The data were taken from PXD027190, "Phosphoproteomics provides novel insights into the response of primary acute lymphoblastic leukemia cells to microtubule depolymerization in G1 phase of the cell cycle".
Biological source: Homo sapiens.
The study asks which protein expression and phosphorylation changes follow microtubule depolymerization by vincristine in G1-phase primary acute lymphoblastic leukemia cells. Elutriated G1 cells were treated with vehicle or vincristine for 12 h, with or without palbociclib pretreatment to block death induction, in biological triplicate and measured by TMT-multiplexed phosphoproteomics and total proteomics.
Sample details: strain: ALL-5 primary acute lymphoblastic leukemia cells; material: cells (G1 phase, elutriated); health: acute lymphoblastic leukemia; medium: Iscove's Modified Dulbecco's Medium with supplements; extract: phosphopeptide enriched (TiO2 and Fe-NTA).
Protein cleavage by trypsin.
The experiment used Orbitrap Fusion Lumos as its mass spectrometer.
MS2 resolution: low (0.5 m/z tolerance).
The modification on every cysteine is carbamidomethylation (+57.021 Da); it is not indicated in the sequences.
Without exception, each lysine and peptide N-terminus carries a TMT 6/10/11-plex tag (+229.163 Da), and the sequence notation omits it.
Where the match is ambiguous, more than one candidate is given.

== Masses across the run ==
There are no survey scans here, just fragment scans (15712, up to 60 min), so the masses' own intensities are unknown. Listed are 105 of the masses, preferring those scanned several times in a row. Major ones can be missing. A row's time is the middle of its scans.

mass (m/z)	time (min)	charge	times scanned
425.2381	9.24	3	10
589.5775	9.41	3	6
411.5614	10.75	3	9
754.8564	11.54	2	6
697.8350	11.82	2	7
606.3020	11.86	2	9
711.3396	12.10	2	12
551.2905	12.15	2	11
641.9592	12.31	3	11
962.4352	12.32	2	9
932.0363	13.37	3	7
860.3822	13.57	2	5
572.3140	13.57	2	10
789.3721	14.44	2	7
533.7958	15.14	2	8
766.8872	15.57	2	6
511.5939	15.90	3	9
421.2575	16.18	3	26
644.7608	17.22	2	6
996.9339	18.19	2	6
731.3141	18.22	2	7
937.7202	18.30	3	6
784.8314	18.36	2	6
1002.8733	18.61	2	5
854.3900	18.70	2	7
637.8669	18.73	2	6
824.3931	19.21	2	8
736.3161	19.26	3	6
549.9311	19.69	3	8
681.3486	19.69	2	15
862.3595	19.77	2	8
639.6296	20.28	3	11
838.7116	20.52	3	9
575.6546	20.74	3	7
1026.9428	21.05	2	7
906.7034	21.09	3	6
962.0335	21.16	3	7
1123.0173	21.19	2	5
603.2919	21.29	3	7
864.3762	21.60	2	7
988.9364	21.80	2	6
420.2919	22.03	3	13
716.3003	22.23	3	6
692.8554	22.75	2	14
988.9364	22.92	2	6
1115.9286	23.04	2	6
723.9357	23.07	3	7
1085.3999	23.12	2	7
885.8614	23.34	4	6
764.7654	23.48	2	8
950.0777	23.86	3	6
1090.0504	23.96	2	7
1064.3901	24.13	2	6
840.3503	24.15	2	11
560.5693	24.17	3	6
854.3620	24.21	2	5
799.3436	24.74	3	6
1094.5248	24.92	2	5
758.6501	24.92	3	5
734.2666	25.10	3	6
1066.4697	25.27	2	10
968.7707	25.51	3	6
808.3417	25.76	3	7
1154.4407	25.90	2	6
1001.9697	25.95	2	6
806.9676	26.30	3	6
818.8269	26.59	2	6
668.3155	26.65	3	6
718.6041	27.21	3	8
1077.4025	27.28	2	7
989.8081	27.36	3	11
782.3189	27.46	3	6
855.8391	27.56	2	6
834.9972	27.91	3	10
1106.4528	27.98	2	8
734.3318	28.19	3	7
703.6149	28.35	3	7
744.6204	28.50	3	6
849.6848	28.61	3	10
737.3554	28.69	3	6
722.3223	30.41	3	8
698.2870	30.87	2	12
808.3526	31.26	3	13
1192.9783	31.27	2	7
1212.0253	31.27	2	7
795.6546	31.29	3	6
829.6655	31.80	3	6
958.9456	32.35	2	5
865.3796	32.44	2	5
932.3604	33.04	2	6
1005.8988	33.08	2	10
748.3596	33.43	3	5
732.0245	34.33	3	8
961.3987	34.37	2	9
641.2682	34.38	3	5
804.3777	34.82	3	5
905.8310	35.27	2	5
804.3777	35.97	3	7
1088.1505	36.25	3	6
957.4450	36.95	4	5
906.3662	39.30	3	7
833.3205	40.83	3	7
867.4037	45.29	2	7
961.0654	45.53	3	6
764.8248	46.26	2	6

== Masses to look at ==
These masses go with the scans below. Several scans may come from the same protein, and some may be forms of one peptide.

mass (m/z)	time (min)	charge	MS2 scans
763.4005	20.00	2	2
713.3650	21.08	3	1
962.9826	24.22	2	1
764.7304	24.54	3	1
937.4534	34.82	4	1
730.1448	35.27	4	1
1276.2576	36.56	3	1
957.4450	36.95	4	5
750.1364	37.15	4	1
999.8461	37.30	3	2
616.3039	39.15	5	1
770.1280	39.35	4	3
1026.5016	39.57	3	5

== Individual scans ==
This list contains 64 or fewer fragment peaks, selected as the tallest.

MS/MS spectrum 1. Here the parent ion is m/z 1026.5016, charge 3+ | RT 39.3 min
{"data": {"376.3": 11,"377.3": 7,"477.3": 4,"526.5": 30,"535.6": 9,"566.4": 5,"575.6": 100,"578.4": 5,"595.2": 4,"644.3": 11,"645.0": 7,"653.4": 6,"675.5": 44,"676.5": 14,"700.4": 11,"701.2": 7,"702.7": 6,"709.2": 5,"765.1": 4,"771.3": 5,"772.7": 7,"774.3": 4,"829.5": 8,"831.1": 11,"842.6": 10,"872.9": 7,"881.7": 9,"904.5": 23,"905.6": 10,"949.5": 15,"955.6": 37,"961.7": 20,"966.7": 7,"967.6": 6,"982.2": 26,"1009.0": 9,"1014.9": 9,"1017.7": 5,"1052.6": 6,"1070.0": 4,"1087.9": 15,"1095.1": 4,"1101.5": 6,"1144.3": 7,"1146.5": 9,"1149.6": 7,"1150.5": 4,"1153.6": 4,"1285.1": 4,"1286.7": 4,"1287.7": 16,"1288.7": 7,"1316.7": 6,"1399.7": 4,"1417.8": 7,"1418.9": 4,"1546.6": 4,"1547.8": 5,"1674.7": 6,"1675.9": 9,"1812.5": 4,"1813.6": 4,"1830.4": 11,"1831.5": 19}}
Potential peptides:
  TPS(ph)PLVLEGTIEQSS(ph)PPLS(ph)PTTK [0.45]
  T(ph)PSPLVLEGTIEQSS(ph)PPLS(ph)PTTK [0.35]
  other [0.20]
Positional isomers that this scan does not fully resolve.
Marked peaks (top candidate): y1 (376.3), y2 (477.3), y8-H3PO4²⁺ (526.5), y8²⁺ (575.6), y3 (578.4), b3 (595.2), y10-H3PO4²⁺ (653.4), y4 (675.5), y4 13C (676.5), b11-H2O²⁺ (700.4), y12²⁺ (831.1), y5 (842.6), b14²⁺ (881.7), b6 (904.5), b6 13C (905.6), y6 (955.6), y15²⁺ (966.7), y16-H3PO4²⁺ (982.2), b7 (1017.7), y7 (1052.6), y17²⁺ (1087.9), y8 (1149.6), y8 13C (1150.5), b10-H2O (1286.7), b10-NH3 (1287.7), b10-NH3 13C (1288.7), y9 (1316.7), b11-H2O (1399.7), b11 (1417.8), b11 13C (1418.9), y13-H3PO4 (1675.9)

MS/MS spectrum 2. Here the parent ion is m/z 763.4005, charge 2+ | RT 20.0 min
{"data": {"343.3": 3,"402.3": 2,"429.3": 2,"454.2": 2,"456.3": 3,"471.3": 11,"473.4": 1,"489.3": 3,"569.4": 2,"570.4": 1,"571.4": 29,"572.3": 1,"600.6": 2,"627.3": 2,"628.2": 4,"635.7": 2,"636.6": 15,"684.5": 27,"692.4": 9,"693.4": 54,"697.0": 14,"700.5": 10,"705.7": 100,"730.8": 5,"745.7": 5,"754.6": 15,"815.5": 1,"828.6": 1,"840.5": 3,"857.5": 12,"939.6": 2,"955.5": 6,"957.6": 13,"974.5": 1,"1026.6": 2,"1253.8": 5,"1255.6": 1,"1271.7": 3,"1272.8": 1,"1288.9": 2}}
Potential peptides:
  LIDRTES(ph)LNR [0.98]
Marked peaks: b1 (343.3), y3 (402.3), y7-H3PO4²⁺ (429.3), b2 (456.3), y4-H3PO4 (471.3), y4 (569.4), b3 (571.4), b3 13C (572.3), b9-H3PO4²⁺ (627.3), p-H2O²⁺ (754.6), b5 (828.6), y7-H3PO4 (857.5), b6-H2O (939.6), y7 (955.5), b6 (957.6), b7-H3PO4 (1026.6), b9-H3PO4 (1253.8)

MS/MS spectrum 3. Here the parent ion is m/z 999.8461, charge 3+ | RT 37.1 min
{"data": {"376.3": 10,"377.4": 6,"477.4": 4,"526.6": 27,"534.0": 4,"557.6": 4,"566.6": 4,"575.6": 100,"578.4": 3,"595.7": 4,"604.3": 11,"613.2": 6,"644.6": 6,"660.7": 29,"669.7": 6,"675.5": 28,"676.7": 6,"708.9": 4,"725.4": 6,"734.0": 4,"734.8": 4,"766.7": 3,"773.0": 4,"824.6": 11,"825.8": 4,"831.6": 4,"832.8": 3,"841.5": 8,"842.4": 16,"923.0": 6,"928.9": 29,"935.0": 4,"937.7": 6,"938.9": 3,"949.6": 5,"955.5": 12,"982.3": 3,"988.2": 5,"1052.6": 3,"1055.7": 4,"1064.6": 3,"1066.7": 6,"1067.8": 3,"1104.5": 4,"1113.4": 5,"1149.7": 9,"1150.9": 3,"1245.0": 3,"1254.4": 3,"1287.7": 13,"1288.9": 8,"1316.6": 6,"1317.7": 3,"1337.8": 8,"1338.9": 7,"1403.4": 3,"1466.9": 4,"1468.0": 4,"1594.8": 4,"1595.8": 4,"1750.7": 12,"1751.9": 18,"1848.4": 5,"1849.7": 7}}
Potential peptides:
  TPSPLVLEGTIEQSS(ph)PPLS(ph)PTTK [0.95]
  TPSPLVLEGTIEQS(ph)SPPLS(ph)PTTK [0.05]
Positional isomers that this scan does not fully resolve.
Marked peaks (top candidate): y1 (376.3), y2 (477.4), y8-H3PO4²⁺ or y7²⁺ (526.6), y8²⁺ (575.6), y3 (578.4), b11-H2O²⁺ (660.7), y4 (675.5), y4 13C (676.7), b5 (725.4), b12²⁺ (734.0), b6 (824.6), b14²⁺ (841.5), y5 (842.4), y14-H2O²⁺ (928.9), b7 (937.7), y6 (955.5), y16-H3PO4²⁺ (982.3), y7 (1052.6), b8 (1066.7), b8 13C (1067.8), y8 (1149.7), y9 (1316.6), y9 13C (1317.7), b11 (1337.8), b11 13C (1338.9), b12 (1466.9), b12 13C (1468.0), b13 (1594.8), b13 13C (1595.8)

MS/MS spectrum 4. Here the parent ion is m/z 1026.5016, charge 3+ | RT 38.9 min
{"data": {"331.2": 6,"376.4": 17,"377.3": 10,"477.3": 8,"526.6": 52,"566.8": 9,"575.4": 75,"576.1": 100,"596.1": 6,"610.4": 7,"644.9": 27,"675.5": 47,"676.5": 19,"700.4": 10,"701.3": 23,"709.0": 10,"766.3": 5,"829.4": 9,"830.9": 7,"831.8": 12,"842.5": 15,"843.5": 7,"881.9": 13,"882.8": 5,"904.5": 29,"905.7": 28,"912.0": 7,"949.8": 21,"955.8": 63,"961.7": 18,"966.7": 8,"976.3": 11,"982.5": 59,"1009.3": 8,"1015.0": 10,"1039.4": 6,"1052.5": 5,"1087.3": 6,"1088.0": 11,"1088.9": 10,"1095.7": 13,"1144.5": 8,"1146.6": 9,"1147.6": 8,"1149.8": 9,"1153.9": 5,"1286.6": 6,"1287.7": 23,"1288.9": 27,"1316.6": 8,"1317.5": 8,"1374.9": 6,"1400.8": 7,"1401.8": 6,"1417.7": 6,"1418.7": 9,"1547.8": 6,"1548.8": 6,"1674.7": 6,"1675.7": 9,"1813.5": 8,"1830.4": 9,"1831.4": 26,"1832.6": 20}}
Against scan 3, this peptide measures about 79.97 Da heavier. Shared peaks include that scan's y1, y2, y4, y5, y6, y7, y8 and y8²⁺. Shifted by that mass, divided by the ion's charge: that scan's b6 to 904.5, b8 to 1146.6, b11 to 1417.7, b14²⁺ to 881.9.
Potential peptides:
  TPS(ph)PLVLEGTIEQSS(ph)PPLS(ph)PTTK [0.80]
  TPS(ph)PLVLEGTIEQS(ph)SPPLS(ph)PTTK [0.10]
  T(ph)PSPLVLEGTIEQSS(ph)PPLS(ph)PTTK [0.05]
Positional isomers that this scan does not fully resolve.
Marked peaks (top candidate): b1 (331.2), y1 (376.4), y2 (477.3), y8-H3PO4²⁺ or y7²⁺ (526.6), y8²⁺ (575.4), y4 (675.5), y4 13C (676.5), b11-H2O²⁺ (700.4), y11²⁺ (766.3), y12²⁺ (830.9), y5 (842.5), y5 13C (843.5), b14²⁺ (881.9), b6 (904.5), y6 (955.8), y15²⁺ (966.7), y7 (1052.5), b8 (1146.6), b8 13C (1147.6), y8 (1149.8), b11 (1417.7)

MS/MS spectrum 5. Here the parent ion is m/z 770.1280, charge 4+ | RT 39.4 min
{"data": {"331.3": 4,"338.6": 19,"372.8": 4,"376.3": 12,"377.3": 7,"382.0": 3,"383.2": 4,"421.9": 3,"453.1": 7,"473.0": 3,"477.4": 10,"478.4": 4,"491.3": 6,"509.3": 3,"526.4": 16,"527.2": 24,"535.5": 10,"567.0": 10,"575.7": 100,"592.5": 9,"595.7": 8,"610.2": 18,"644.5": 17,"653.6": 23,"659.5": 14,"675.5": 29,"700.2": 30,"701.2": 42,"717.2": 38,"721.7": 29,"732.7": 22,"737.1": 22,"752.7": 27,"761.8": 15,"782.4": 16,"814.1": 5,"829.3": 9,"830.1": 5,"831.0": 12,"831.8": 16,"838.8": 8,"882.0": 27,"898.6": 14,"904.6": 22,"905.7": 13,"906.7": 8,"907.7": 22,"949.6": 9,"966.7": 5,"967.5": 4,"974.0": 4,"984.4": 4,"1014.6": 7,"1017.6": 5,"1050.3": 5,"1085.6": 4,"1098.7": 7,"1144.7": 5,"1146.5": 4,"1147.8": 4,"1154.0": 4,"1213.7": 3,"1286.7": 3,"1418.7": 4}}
Compared with scan 3, the neutral mass is about 79.97 Da heavier. Shared peaks include scan 3's y1, y2, y4 and y8²⁺. Shifted by that mass: that scan's b6 to 904.6, b7 to 1017.6, b8 to 1146.5.
Potential peptides:
  TPS(ph)PLVLEGT(ph)IEQSSPPLS(ph)PTTK [0.60]
  TPS(ph)PLVLEGTIEQSS(ph)PPLS(ph)PTTK [0.20]
  TPS(ph)PLVLEGTIEQS(ph)SPPLS(ph)PTTK [0.05]
  other [0.15]
Positional isomers that this scan does not fully resolve.
Marked peaks (top candidate): b1 (331.3), y4²⁺ (338.6), y5-H3PO4²⁺ (372.8), y1 (376.3), y5²⁺ (421.9), y2 (477.4), y2 13C (478.4), y8-H3PO4²⁺ (526.4), y8²⁺ (575.7), y4 (675.5), b12²⁺ (814.1), b13-H3PO4²⁺ (829.3), b6 (904.6), b6 13C (905.7), y15²⁺ (966.7), b7 (1017.6), y19-H3PO4²⁺ (1144.7), b8 (1146.5), b10-H3PO4 (1286.7)

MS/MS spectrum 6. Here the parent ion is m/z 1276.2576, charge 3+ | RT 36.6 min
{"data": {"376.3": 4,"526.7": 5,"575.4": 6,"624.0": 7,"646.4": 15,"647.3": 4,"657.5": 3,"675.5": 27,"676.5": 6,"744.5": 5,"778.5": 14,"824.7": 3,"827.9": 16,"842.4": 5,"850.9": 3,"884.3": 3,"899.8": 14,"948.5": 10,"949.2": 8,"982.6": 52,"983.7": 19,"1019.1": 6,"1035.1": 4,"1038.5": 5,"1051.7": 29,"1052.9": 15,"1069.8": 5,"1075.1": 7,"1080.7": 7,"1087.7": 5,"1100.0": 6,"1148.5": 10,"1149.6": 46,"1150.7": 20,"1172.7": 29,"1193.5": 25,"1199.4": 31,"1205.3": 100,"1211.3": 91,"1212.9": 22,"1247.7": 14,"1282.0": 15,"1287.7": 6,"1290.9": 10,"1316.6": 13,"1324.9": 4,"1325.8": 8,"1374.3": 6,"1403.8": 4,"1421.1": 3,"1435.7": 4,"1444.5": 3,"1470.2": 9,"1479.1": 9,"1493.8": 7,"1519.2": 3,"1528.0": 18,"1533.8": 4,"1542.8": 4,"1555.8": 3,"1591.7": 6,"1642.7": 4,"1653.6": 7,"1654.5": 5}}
Compared with scan 3, the neutral mass is about 829.23 Da heavier. Recurring here: that scan's y1, y4, y5, y8, y8²⁺ and y9. Moved by the same mass, divided by the ion's charge: scan 3's b12²⁺ to 1148.5 (b17²⁺ here).
Potential peptides:
  CQQPRT(ph)PS(ph)PLVLEGTIEQSS(ph)PPLS(ph)PTTK [0.55]
  other [0.45]
Marked peaks: y1 (376.3), y8²⁺ (575.4), b8-H3PO4²⁺ (624.0), b3 (646.4), b3 13C (647.3), y4-H2O (657.5), y4 (675.5), y4 13C (676.5), y5-H3PO4 (744.5), y5 (842.4), b13-H3PO4²⁺ (899.8), b13²⁺ (948.5), b6-H3PO4 (982.6), b6-H3PO4 13C (983.7), b16-H3PO4²⁺ (1035.1), y17-H3PO4²⁺ (1038.5), y8-H3PO4 (1051.7), y8-H3PO4 13C (1052.9), b16-H2O²⁺ (1075.1), b6 (1080.7), y17²⁺ (1087.7), b17-H3PO4²⁺ (1100.0), b17²⁺ (1148.5), y8 (1149.6), y8 13C (1150.7), y19²⁺ or y20-H3PO4²⁺ (1193.5), b18²⁺ (1212.9), b20-H3PO4²⁺ (1290.9), y9 (1316.6), y22²⁺ (1374.3), y10 (1403.8), b23-H3PO4²⁺ (1444.5), b24-H3PO4²⁺ (1528.0), y24-H2O²⁺ (1533.8), b11-H3PO4 (1555.8)

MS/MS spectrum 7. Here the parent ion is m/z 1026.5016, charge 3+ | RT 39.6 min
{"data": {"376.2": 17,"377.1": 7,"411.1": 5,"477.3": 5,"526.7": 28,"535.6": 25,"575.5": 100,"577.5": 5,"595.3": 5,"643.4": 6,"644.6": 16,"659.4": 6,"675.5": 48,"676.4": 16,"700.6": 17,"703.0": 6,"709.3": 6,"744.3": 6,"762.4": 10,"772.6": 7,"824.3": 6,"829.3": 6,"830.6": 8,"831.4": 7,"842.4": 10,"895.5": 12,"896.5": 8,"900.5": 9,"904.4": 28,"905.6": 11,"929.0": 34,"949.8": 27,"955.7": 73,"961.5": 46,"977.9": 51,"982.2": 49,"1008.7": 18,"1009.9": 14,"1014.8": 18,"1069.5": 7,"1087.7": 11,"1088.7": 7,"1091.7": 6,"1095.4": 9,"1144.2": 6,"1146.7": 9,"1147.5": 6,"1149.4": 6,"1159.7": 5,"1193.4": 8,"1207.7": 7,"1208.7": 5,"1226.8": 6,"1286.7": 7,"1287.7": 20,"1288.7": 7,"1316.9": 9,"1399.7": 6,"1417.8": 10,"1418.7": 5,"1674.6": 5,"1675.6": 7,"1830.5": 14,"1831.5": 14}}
Potential peptides:
  TPS(ph)PLVLEGTIEQSS(ph)PPLS(ph)PTTK [0.35]
  T(ph)PSPLVLEGTIEQSS(ph)PPLS(ph)PTTK [0.30]
  TPS(ph)PLVLEGTIEQS(ph)SPPLS(ph)PTTK [0.10]
  T(ph)PSPLVLEGTIEQS(ph)SPPLS(ph)PTTK [0.10]
Positional isomers that this scan does not fully resolve.
Marked peaks (top candidate): y1 (376.2), y2 (477.3), y8²⁺ (575.5), b3 (595.3), y4 (675.5), y4 13C (676.4), b11-H2O²⁺ (700.6), b11²⁺ (709.3), y5-H2O (824.3), y5 (842.4), b6 (904.4), b6 13C (905.6), y14-H2O²⁺ (929.0), y6 (955.7), y16-H3PO4²⁺ (982.2), b18-H3PO4²⁺ (1069.5), y17²⁺ (1087.7), b8 (1146.7), b8 13C (1147.5), b10-H2O (1286.7), y21-H2O²⁺ (1316.9), b11-H2O (1399.7), b11 (1417.8), b11 13C (1418.7)

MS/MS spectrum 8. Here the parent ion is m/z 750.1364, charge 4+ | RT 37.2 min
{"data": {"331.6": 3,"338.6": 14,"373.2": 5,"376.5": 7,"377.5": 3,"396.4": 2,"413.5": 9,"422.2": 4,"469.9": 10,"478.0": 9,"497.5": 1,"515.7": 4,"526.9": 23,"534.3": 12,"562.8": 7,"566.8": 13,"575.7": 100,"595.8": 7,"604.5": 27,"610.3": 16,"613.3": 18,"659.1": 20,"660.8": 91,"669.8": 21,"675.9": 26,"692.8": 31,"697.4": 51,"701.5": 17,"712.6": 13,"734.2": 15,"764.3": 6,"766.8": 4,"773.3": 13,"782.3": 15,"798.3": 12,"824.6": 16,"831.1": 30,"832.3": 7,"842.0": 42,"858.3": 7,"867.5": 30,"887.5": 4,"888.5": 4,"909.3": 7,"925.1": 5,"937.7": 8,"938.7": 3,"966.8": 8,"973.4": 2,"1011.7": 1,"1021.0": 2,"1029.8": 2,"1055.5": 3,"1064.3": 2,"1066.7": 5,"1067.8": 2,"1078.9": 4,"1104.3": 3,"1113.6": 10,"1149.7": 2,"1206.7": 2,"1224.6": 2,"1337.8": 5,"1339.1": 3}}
The same neutral mass as scan 3, at another charge and at about the same time. Shared peaks include scan 3's b6, b7, b8, b11, b12²⁺, y1, y8 and y8²⁺.
Potential peptides:
  TPSPLVLEGTIEQSS(ph)PPLS(ph)PTTK [0.55]
  TPSPLVLEGTIEQS(ph)SPPLS(ph)PTTK [0.40]
Positional isomers that this scan does not fully resolve.
Marked peaks (top candidate): y4²⁺ (338.6), y1 (376.5), y7-H3PO4²⁺ (478.0), y8²⁺ (575.7), y9²⁺ (659.1), b11-H2O²⁺ (660.8), b11²⁺ (669.8), b12²⁺ (734.2), y11²⁺ (766.8), y12-H3PO4²⁺ (782.3), b13²⁺ (798.3), b6 (824.6), y12²⁺ (831.1), y13²⁺ (887.5), b7 (937.7), b7 13C (938.7), y15²⁺ (966.8), b8 (1066.7), b8 13C (1067.8), y8 (1149.7), b11 (1337.8)

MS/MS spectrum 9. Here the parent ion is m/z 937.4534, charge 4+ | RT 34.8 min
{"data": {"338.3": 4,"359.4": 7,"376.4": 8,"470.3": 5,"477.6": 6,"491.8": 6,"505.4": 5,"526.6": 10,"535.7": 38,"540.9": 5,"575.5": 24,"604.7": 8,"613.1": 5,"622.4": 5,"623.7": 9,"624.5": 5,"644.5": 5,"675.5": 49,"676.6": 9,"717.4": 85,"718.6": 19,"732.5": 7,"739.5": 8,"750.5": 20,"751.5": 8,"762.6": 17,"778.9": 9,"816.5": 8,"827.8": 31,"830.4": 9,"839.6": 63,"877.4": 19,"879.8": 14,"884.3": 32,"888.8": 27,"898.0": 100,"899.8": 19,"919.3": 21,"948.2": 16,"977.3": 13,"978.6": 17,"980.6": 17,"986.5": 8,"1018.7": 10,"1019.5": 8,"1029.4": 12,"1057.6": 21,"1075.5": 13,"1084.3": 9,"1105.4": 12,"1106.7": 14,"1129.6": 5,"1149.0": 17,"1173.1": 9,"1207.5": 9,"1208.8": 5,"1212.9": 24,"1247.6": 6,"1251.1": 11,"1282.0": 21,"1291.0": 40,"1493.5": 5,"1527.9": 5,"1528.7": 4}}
Relative to scan 3, the neutral mass is about 749.27 Da heavier. Recurring here: that scan's y1, y2 and y4.
Potential peptides:
  CQQPRT(ph)PS(ph)PLVLEGTIEQSS(ph)PPLSPTTK [0.65]
  CQQPRT(ph)PS(ph)PLVLEGTIEQS(ph)SPPLSPTTK [0.15]
  CQQPRT(ph)PS(ph)PLVLEGTIEQSSPPLS(ph)PTTK [0.10]
Positional isomers that this scan does not fully resolve.
Marked peaks (top candidate): y4²⁺ (338.3), y1-NH3 (359.4), y1 (376.4), y2 (477.6), b6-H3PO4²⁺ (491.8), y8²⁺ (535.7), y4 (675.5), y4 13C (676.6), y5 (762.6), b11²⁺ (827.8), b12²⁺ (884.3), y14²⁺ (898.0), b13-H3PO4²⁺ (899.8), b14²⁺ (977.3), b15-H3PO4²⁺ (978.6), b15-H2O²⁺ (1018.7), b16²⁺ (1084.3), b17²⁺ (1149.0), b19-H3PO4²⁺ (1207.5), b18²⁺ (1212.9), b20-H3PO4²⁺ (1291.0), b23²⁺ (1493.5), b24-H2O²⁺ (1527.9)

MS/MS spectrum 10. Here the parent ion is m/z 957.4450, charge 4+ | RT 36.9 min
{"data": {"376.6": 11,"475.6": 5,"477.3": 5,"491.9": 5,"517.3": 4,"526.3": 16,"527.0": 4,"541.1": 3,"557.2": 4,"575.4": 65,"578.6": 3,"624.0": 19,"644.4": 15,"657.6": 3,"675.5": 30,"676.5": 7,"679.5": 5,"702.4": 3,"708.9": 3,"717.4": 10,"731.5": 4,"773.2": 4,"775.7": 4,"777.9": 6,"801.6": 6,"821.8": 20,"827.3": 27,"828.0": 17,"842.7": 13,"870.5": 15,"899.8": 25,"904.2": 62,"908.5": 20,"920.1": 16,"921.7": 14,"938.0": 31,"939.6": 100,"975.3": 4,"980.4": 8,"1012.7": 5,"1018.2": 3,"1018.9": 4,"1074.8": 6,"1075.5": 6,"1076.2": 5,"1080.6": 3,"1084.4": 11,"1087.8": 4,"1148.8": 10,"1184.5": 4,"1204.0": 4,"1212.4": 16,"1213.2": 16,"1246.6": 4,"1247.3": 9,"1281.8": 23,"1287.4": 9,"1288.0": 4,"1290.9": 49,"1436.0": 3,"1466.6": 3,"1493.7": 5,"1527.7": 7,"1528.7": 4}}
Relative to scan 3, the neutral mass is about 829.23 Da heavier. Shared peaks include scan 3's y1, y3, y4, y5 and y8²⁺. Shifted by that mass, divided by the ion's charge: scan 3's b12²⁺ to 1148.8 (b17²⁺ here).
Potential peptides:
  CQQPRT(ph)PS(ph)PLVLEGTIEQSS(ph)PPLS(ph)PTTK [0.65]
  CQQPRT(ph)PS(ph)PLVLEGTIEQS(ph)SPPLS(ph)PTTK [0.15]
  CQQPRT(ph)PS(ph)PLVLEGT(ph)IEQSSPPLS(ph)PTTK [0.10]
Positional isomers that this scan does not fully resolve.
Marked peaks (top candidate): y1 (376.6), b6-H3PO4²⁺ (491.9), y8²⁺ (575.4), y3 (578.6), b8-H3PO4²⁺ (624.0), y4-H2O (657.6), y4 (675.5), y4 13C (676.5), y5 (842.7), b5 or b13-H3PO4²⁺ (899.8), y14²⁺ (938.0), b6 (1080.6), b16²⁺ (1084.4), y17²⁺ (1087.8), b17²⁺ (1148.8), b19-H2O²⁺ (1247.3), b20-H3PO4²⁺ (1290.9)

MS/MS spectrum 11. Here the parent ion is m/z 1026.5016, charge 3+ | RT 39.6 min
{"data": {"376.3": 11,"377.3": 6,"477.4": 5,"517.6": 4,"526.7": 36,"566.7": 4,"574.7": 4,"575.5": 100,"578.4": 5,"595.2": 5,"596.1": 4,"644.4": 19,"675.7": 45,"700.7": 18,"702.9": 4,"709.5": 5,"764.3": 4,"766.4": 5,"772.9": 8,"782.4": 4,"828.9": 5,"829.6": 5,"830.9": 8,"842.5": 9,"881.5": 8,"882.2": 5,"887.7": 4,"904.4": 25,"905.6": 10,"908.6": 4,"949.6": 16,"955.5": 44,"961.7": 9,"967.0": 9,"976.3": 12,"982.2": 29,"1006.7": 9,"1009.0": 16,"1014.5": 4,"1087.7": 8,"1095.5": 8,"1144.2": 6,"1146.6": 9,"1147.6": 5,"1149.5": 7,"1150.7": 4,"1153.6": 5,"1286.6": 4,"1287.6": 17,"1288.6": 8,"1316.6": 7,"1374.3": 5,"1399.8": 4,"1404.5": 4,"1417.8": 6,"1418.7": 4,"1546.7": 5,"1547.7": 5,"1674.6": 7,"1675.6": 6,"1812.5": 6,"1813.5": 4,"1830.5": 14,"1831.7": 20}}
Against scan 3, the neutral mass is about 79.97 Da heavier. Shared peaks include that scan's y2, y3, y4, y5, y6, y8, y8²⁺ and y9. Moved by the same mass, divided by the ion's charge: that scan's b6 to 904.4, b8 to 1146.6, b11 to 1417.8, b14²⁺ to 881.5.
Potential peptides:
  TPS(ph)PLVLEGTIEQSS(ph)PPLS(ph)PTTK [0.60]
  T(ph)PSPLVLEGTIEQSS(ph)PPLS(ph)PTTK [0.25]
  TPS(ph)PLVLEGTIEQS(ph)SPPLS(ph)PTTK [0.05]
Positional isomers that this scan does not fully resolve.
Marked peaks (top candidate): y1 (376.3), y2 (477.4), y7²⁺ or y8-H3PO4²⁺ (526.7), y8²⁺ (575.5), y3 (578.4), b3 (595.2), y4 (675.7), b11²⁺ (709.5), y11²⁺ (766.4), y12²⁺ (830.9), y5 (842.5), b14²⁺ (881.5), y13²⁺ (887.7), b6 (904.4), b6 13C (905.6), y6 (955.5), y16-H3PO4²⁺ (982.2), y17²⁺ (1087.7), b8 (1146.6), b8 13C (1147.6), y8 (1149.5), y8 13C (1150.7), b10-H2O (1286.6), b10-NH3 (1287.6), b10-NH3 13C (1288.6), y9 (1316.6), y22²⁺ (1374.3), b11-H2O (1399.8), b11 (1417.8), b11 13C (1418.7)

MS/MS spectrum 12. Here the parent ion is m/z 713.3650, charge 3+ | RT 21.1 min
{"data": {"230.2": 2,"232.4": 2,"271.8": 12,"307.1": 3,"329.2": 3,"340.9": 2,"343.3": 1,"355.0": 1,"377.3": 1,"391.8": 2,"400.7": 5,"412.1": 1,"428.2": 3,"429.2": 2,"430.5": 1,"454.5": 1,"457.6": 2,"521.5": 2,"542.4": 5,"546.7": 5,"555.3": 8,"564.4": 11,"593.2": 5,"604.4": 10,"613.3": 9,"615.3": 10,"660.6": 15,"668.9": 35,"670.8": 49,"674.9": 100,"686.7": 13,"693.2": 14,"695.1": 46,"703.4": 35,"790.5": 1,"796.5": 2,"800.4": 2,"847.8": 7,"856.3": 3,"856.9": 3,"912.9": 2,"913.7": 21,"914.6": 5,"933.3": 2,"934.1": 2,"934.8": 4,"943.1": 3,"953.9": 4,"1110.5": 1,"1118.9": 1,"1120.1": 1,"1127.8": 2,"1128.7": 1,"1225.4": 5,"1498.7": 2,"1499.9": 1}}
Potential peptides:
  VTSSVPLPSGSTSS(ph)PGRGR [0.85]
  VTSSVPLPSGSTS(ph)SPGRGR [0.05]
Positional isomers that this scan does not fully resolve.
Marked peaks (top candidate): y5²⁺ (271.8), b1 (329.2), y4-NH3 (428.2), y10²⁺ (521.5), y5 (542.4), y12-H3PO4²⁺ or y17-H2O³⁺ (564.4), b4 (604.4), y12²⁺ (613.3), b5 (703.4), b7 (913.7), b7 13C (914.6), b17²⁺ (953.9), y12 (1225.4), b14-H3PO4 (1498.7), b14-H3PO4 13C (1499.9)

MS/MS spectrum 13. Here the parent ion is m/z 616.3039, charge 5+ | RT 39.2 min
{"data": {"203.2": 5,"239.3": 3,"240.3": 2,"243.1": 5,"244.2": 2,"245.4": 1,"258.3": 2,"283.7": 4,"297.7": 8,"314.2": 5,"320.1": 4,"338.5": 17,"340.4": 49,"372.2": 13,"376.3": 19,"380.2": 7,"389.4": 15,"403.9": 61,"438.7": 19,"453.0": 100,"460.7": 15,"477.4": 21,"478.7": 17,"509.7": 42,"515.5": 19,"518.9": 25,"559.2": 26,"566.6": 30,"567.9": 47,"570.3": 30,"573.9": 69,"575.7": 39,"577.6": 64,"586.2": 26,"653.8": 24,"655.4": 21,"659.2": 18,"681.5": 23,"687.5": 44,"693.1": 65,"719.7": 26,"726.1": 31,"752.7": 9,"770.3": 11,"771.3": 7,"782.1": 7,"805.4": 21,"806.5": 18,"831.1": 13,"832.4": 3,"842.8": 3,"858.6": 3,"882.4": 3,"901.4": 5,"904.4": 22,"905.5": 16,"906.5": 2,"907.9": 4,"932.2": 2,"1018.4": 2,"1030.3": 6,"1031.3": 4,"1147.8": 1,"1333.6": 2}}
Potential peptides:
  TPS(ph)PLVLEGTIEQSS(ph)PPLS(ph)PTTK [0.45]
  T(ph)PSPLVLEGTIEQSS(ph)PPLS(ph)PTTK [0.20]
  TPS(ph)PLVLEGTIEQS(ph)SPPLS(ph)PTTK [0.05]
  other [0.30]
Positional isomers that this scan does not fully resolve.
Marked peaks (top candidate): y2²⁺ (239.3), y4²⁺ (338.5), y1 (376.3), b6²⁺ (453.0), y2 (477.4), y6²⁺ (478.7), b8²⁺ (573.9), y8²⁺ (575.7), y9²⁺ (659.2), y12-H3PO4²⁺ (782.1), b5 (805.4), y12²⁺ (831.1), b6 (904.4), b6 13C (905.5)

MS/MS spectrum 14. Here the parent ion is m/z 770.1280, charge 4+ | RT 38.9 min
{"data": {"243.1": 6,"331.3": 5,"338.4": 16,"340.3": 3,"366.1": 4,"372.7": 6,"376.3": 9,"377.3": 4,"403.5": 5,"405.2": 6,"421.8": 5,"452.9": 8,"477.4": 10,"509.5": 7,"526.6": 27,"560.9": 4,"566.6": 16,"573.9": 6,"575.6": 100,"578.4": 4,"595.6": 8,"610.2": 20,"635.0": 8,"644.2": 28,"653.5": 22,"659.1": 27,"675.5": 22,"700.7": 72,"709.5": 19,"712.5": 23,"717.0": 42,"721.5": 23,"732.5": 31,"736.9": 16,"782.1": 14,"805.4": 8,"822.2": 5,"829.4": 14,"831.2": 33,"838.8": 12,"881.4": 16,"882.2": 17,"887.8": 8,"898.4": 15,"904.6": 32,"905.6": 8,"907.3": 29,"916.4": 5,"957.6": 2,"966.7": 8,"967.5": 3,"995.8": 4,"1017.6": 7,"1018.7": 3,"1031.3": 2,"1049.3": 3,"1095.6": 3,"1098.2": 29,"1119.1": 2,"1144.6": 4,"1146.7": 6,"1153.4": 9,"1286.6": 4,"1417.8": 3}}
Relative to scan 3, the neutral mass is about 79.97 Da heavier. Recurring here: that scan's y1, y2, y3, y4 and y8²⁺. Shifted by that mass: scan 3's b5 to 805.4, b6 to 904.6, b7 to 1017.6, b8 to 1146.7, b11 to 1417.8.
Potential peptides:
  TPS(ph)PLVLEGTIEQSS(ph)PPLS(ph)PTTK [0.80]
  TPS(ph)PLVLEGTIEQS(ph)SPPLS(ph)PTTK [0.05]
  other [0.15]
Positional isomers that this scan does not fully resolve.
Marked peaks (top candidate): b1 (331.3), y4²⁺ (338.4), y5-H3PO4²⁺ (372.7), y1 (376.3), y5²⁺ (421.8), y2 (477.4), y8²⁺ (575.6), y3 (578.4), y10-H3PO4²⁺ (653.5), y9²⁺ (659.1), y4 (675.5), b11-H2O²⁺ (700.7), b11²⁺ (709.5), y12-H3PO4²⁺ (782.1), b5 (805.4), y12²⁺ (831.2), y13-H3PO4²⁺ (838.8), b14²⁺ (881.4), b6 (904.6), b6 13C (905.6), y15-H2O²⁺ (957.6), y15²⁺ (966.7), b7 (1017.6), b7 13C (1018.7), y16²⁺ (1031.3), y19-H3PO4²⁺ (1144.6), b8 (1146.7), b19-H3PO4²⁺ (1153.4), b10-H2O (1286.6), b11 (1417.8)

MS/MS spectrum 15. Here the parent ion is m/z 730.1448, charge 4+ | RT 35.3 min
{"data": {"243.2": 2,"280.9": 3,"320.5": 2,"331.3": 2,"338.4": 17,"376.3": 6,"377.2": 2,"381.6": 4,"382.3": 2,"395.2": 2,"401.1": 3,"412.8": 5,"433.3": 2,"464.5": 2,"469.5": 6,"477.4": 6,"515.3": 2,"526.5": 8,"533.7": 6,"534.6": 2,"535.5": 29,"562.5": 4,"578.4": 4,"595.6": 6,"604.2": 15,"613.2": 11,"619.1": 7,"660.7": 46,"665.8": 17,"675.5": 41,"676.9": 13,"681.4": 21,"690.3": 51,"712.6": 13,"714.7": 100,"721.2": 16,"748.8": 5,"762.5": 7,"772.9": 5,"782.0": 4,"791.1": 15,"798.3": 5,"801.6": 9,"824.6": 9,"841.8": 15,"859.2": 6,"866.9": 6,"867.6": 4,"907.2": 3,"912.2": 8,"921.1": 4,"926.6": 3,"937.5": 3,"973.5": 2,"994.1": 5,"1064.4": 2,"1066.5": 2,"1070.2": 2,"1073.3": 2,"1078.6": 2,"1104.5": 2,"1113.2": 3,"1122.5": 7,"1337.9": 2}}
Relative to scan 3, the neutral mass is about 79.97 Da lighter. The peaks in common include scan 3's b7, b8, b11, b14²⁺, y1, y2, y3 and y4. Moved by the same mass, divided by the ion's charge: that scan's y5 to 762.5, y8²⁺ to 535.5.
Potential peptides:
  TPSPLVLEGTIEQSS(ph)PPLSPTTK [0.90]
  TPSPLVLEGTIEQS(ph)SPPLSPTTK [0.05]
Positional isomers that this scan does not fully resolve.
Marked peaks (top candidate): b1 (331.3), y4²⁺ (338.4), y1 (376.3), y2 (477.4), b3 (515.3), y8²⁺ (535.5), y3 (578.4), b10²⁺ or y10-H3PO4²⁺ (613.2), y9²⁺ (619.1), b11-H2O²⁺ (660.7), y4 (675.5), y5 (762.5), y12²⁺ (791.1), b6 (824.6), b14²⁺ (841.8), y15²⁺ (926.6), b7 (937.5), b8 (1066.5), b18²⁺ (1078.6), b19-H2O²⁺ (1113.2), b11 (1337.9)

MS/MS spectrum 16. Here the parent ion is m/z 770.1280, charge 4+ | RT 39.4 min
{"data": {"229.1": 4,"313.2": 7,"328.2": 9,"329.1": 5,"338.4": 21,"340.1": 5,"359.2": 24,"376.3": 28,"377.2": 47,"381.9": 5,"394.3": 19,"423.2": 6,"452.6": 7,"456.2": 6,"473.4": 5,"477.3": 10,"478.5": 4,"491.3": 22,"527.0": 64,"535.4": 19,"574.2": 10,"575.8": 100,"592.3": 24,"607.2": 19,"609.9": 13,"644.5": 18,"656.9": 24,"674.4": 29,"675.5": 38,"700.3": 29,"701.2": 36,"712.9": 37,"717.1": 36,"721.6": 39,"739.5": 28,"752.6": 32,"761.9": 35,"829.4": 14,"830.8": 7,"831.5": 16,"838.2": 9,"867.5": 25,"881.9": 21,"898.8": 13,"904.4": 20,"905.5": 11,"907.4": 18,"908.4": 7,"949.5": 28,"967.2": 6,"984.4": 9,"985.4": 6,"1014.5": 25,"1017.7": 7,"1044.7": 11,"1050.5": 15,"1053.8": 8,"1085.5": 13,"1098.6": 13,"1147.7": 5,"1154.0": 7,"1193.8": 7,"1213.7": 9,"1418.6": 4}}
Potential peptides:
  TPS(ph)PLVLEGTIEQSS(ph)PPLS(ph)PTTK [0.20]
  T(ph)PSPLVLEGTIEQSS(ph)PPLS(ph)PTTK [0.20]
  T(ph)PS(ph)PLVLEGTIEQSS(ph)PPLSPTTK [0.10]
  T(ph)PS(ph)PLVLEGTIEQSSPPLS(ph)PTTK [0.05]
  other [0.45]
Positional isomers that this scan does not fully resolve.
Marked peaks (top candidate): y4²⁺ (338.4), y1-NH3 (359.2), y1 (376.3), y2 (477.3), y2 13C (478.5), y7²⁺ (527.0), y8²⁺ (575.8), y9-H3PO4²⁺ (609.9), b4-H2O (674.4), y4 (675.5), b11-H2O²⁺ (700.3), y12²⁺ (830.8), b13²⁺ (838.2), b14²⁺ (881.9), b6 (904.4), b6 13C (905.5), b7 (1017.7)

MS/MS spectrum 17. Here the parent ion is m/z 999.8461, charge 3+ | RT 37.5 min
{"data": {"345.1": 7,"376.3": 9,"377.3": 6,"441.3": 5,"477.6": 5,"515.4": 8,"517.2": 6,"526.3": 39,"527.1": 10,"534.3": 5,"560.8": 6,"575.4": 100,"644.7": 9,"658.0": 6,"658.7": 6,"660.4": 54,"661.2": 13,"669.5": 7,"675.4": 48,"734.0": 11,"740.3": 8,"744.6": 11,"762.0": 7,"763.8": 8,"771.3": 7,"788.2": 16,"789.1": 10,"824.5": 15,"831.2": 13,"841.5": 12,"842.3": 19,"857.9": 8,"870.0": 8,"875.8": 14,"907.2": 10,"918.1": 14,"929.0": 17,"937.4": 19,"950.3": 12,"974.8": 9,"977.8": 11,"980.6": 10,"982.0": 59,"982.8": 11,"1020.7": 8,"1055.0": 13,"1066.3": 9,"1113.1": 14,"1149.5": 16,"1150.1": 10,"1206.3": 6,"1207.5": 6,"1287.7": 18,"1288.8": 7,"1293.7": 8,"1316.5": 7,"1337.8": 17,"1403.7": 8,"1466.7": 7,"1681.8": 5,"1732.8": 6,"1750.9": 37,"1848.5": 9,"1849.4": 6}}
Same precursor as scan 3 and at about the same time. Shared peaks include scan 3's b12²⁺, b14²⁺, y1, y4, y5, y8, y8²⁺ and y9.
Potential peptides:
  TPSPLVLEGTIEQSS(ph)PPLS(ph)PTTK [0.95]
Marked peaks: y1 (376.3), b3 (515.4), y8-H3PO4²⁺ (526.3), y8²⁺ (575.4), y9²⁺ (658.7), b11-H2O²⁺ (660.4), b11²⁺ (669.5), y4 (675.4), b12²⁺ (734.0), b6 (824.5), y12²⁺ (831.2), b14²⁺ (841.5), y5 (842.3), b15-H3PO4²⁺ (875.8), y14-H2O²⁺ (929.0), b7 or y6-H2O (937.4), y16-H3PO4²⁺ (982.0), b19-H3PO4²⁺ (1113.1), y8 (1149.5), y9 (1316.5), b11 (1337.8), y10 (1403.7), b12 (1466.7), b14 (1681.8), b15-H3PO4 (1750.9)

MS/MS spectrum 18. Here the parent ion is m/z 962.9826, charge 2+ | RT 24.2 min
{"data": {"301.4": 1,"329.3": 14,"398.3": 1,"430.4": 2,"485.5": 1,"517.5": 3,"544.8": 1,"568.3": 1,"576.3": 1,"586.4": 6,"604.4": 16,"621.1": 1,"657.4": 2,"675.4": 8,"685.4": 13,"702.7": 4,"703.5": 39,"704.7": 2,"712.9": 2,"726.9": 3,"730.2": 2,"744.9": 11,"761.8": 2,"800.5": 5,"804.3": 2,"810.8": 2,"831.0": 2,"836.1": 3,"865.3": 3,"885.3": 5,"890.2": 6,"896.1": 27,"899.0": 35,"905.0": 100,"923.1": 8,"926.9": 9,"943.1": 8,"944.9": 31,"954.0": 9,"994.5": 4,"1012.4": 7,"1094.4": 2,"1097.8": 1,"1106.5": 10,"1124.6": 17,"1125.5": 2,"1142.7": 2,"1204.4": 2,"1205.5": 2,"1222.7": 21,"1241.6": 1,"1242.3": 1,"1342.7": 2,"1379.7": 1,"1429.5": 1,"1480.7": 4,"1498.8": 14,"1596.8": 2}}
Against scan 12, the neutral mass is about 213.12 Da lighter. Shared peaks include scan 12's b4 and b5. Moved by the same mass: scan 12's y12 to 1012.4 (y10 here).
Potential peptides:
  VTSSVPLPSGSTSS(ph)PGR [0.95]
Marked peaks: y3 or b1 (329.3), y4-H3PO4 (398.3), b3 (517.5), b4 (604.4), a5 (675.4), b5-H2O (685.4), b5 (703.5), b5 13C (704.7), b6 (800.5), p-H2O²⁺ (954.0), y10-H2O (994.5), y10 (1012.4), y12-H3PO4 (1124.6), y12 (1222.7), b12 (1342.7), y16-H3PO4 or b14-H3PO4 (1498.8)

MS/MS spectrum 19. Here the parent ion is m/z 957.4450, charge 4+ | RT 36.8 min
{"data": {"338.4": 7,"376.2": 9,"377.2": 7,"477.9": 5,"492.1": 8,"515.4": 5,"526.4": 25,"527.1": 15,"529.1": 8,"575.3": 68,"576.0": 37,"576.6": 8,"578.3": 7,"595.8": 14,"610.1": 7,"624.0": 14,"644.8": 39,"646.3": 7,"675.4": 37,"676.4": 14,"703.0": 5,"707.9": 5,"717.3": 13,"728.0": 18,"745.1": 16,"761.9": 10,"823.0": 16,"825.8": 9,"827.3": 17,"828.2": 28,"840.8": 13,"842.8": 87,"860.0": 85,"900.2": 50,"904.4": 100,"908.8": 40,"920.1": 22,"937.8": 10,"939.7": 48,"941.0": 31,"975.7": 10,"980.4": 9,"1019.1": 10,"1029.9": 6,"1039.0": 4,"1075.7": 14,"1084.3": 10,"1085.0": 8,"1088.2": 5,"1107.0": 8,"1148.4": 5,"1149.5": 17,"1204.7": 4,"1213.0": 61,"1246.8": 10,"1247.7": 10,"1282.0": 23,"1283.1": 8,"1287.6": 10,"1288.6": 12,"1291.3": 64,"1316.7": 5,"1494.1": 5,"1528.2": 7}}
Compared with scan 3, the neutral mass is about 829.23 Da heavier. Shared peaks include that scan's y1, y3, y4, y8 and y8²⁺. Shifted by that mass, divided by the ion's charge: scan 3's b12²⁺ to 1148.4 (b17²⁺ here).
Potential peptides:
  CQQPRT(ph)PS(ph)PLVLEGTIEQSS(ph)PPLS(ph)PTTK [0.75]
  CQQPRT(ph)PS(ph)PLVLEGTIEQS(ph)SPPLS(ph)PTTK [0.10]
  other [0.15]
Positional isomers that this scan does not fully resolve.
Marked peaks (top candidate): y4²⁺ (338.4), y1 (376.2), y7-H3PO4²⁺ (477.9), b6-H3PO4²⁺ (492.1), y8-H3PO4²⁺ (526.4), y8²⁺ (575.3), y3 (578.3), y9-H3PO4²⁺ (610.1), b8-H3PO4²⁺ (624.0), b3 (646.3), y4 (675.4), y4 13C (676.4), y11-H3PO4²⁺ (717.3), b11²⁺ (827.3), y14²⁺ (937.8), b16²⁺ (1084.3), b17²⁺ (1148.4), y8 (1149.5), b18²⁺ (1213.0), y24-H3PO4²⁺ (1494.1)

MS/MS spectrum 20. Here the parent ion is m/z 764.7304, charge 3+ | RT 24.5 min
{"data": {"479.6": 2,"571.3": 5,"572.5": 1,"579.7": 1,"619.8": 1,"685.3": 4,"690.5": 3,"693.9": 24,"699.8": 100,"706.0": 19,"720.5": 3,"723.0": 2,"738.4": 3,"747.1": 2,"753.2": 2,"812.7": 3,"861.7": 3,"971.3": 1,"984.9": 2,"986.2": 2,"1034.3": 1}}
Potential peptides:
  LIDRTES(ph)LNRS(ph)IEK [0.30]
  LIDRT(ph)ESLNRS(ph)IEK [0.20]
  LIDRT(ph)ES(ph)LNRSIEK [0.10]
  other [0.40]
Positional isomers that this scan does not fully resolve.
Marked peaks (top candidate): b3 (571.3), y11-H3PO4²⁺ (812.7), y11²⁺ (861.7)

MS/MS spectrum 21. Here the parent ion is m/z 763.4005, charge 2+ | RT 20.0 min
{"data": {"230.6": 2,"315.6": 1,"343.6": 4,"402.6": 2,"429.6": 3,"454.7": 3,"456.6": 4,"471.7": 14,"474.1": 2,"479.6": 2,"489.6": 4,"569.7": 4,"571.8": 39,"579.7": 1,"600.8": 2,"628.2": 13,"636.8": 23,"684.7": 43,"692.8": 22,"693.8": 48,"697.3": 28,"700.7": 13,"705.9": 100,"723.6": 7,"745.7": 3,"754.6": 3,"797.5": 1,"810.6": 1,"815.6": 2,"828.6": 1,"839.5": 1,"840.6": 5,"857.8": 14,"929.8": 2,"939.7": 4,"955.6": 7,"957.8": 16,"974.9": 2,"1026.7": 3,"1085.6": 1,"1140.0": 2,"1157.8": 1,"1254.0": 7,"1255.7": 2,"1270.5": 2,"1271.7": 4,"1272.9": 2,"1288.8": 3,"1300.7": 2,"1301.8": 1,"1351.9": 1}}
The same precursor as scan 2 and at about the same time. Recurring here: scan 2's b1, b2, b3, b6, y3, y4 and y7.
Potential peptides:
  LIDRTES(ph)LNR [0.85]
  LIDRT(ph)ESLNR [0.15]
Positional isomers that this scan does not fully resolve.
Marked peaks (top candidate): b1 (343.6), y3 (402.6), y7-H3PO4²⁺ (429.6), b2 (456.6), y4-H3PO4 (471.7), b6²⁺ (479.6), y4 (569.7), b3 (571.8), p-H2O²⁺ (754.6), y7-H3PO4 (857.8), b6-H2O (939.7), y7 (955.6), b6 (957.8), b7-H3PO4 (1026.7), b8-H3PO4 (1140.0), b9-H3PO4 (1254.0), b9 (1351.9)

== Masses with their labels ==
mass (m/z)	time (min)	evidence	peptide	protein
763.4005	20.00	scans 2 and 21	LIDRTES(ph)LNR	LSP1
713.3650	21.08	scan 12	VTSSVPLPSGSTSS(ph)PGRGR (site uncertain)	SNX17
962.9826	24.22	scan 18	VTSSVPLPSGSTSS(ph)PGR	SNX17
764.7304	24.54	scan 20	LIDRTES(ph)LNRS(ph)IEK (only a guess)	LSP1, if the peptide is right
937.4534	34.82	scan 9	CQQPRT(ph)PS(ph)PLVLEGTIEQSS(ph)PPLSPTTK (site uncertain)	LSP1
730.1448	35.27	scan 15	TPSPLVLEGTIEQSS(ph)PPLSPTTK (site uncertain)	LSP1
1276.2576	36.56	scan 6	CQQPRT(ph)PS(ph)PLVLEGTIEQSS(ph)PPLS(ph)PTTK (uncertain)	LSP1, if the peptide is right
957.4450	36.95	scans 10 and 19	CQQPRT(ph)PS(ph)PLVLEGTIEQSS(ph)PPLS(ph)PTTK (site uncertain)	LSP1
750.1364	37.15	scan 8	TPSPLVLEGTIEQSS(ph)PPLS(ph)PTTK (site uncertain)	LSP1
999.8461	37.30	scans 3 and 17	TPSPLVLEGTIEQSS(ph)PPLS(ph)PTTK	LSP1
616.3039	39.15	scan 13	TPS(ph)PLVLEGTIEQSS(ph)PPLS(ph)PTTK (only a guess)	LSP1, if the peptide is right
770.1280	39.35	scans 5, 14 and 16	TPS(ph)PLVLEGTIEQSS(ph)PPLS(ph)PTTK (site uncertain)	LSP1
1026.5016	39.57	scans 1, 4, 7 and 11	TPS(ph)PLVLEGTIEQSS(ph)PPLS(ph)PTTK (site uncertain)	LSP1

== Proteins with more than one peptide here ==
- Scans 1, 2, 3, 4, 5, 7, 8, 9, 10, 11, 14, 15, 17, 19 and 21: 3 peptides of Lymphocyte-specific protein 1 (LSP1, P33241). These scans cover residues 170-207 of its 339 residues. Scans 6, 13, 16 and 20 may belong here too.
- Scans 12 and 18: 2 peptides of Sorting nexin-17 (SNX17, Q15036). These scans cover residues 323-341 of its 470 residues.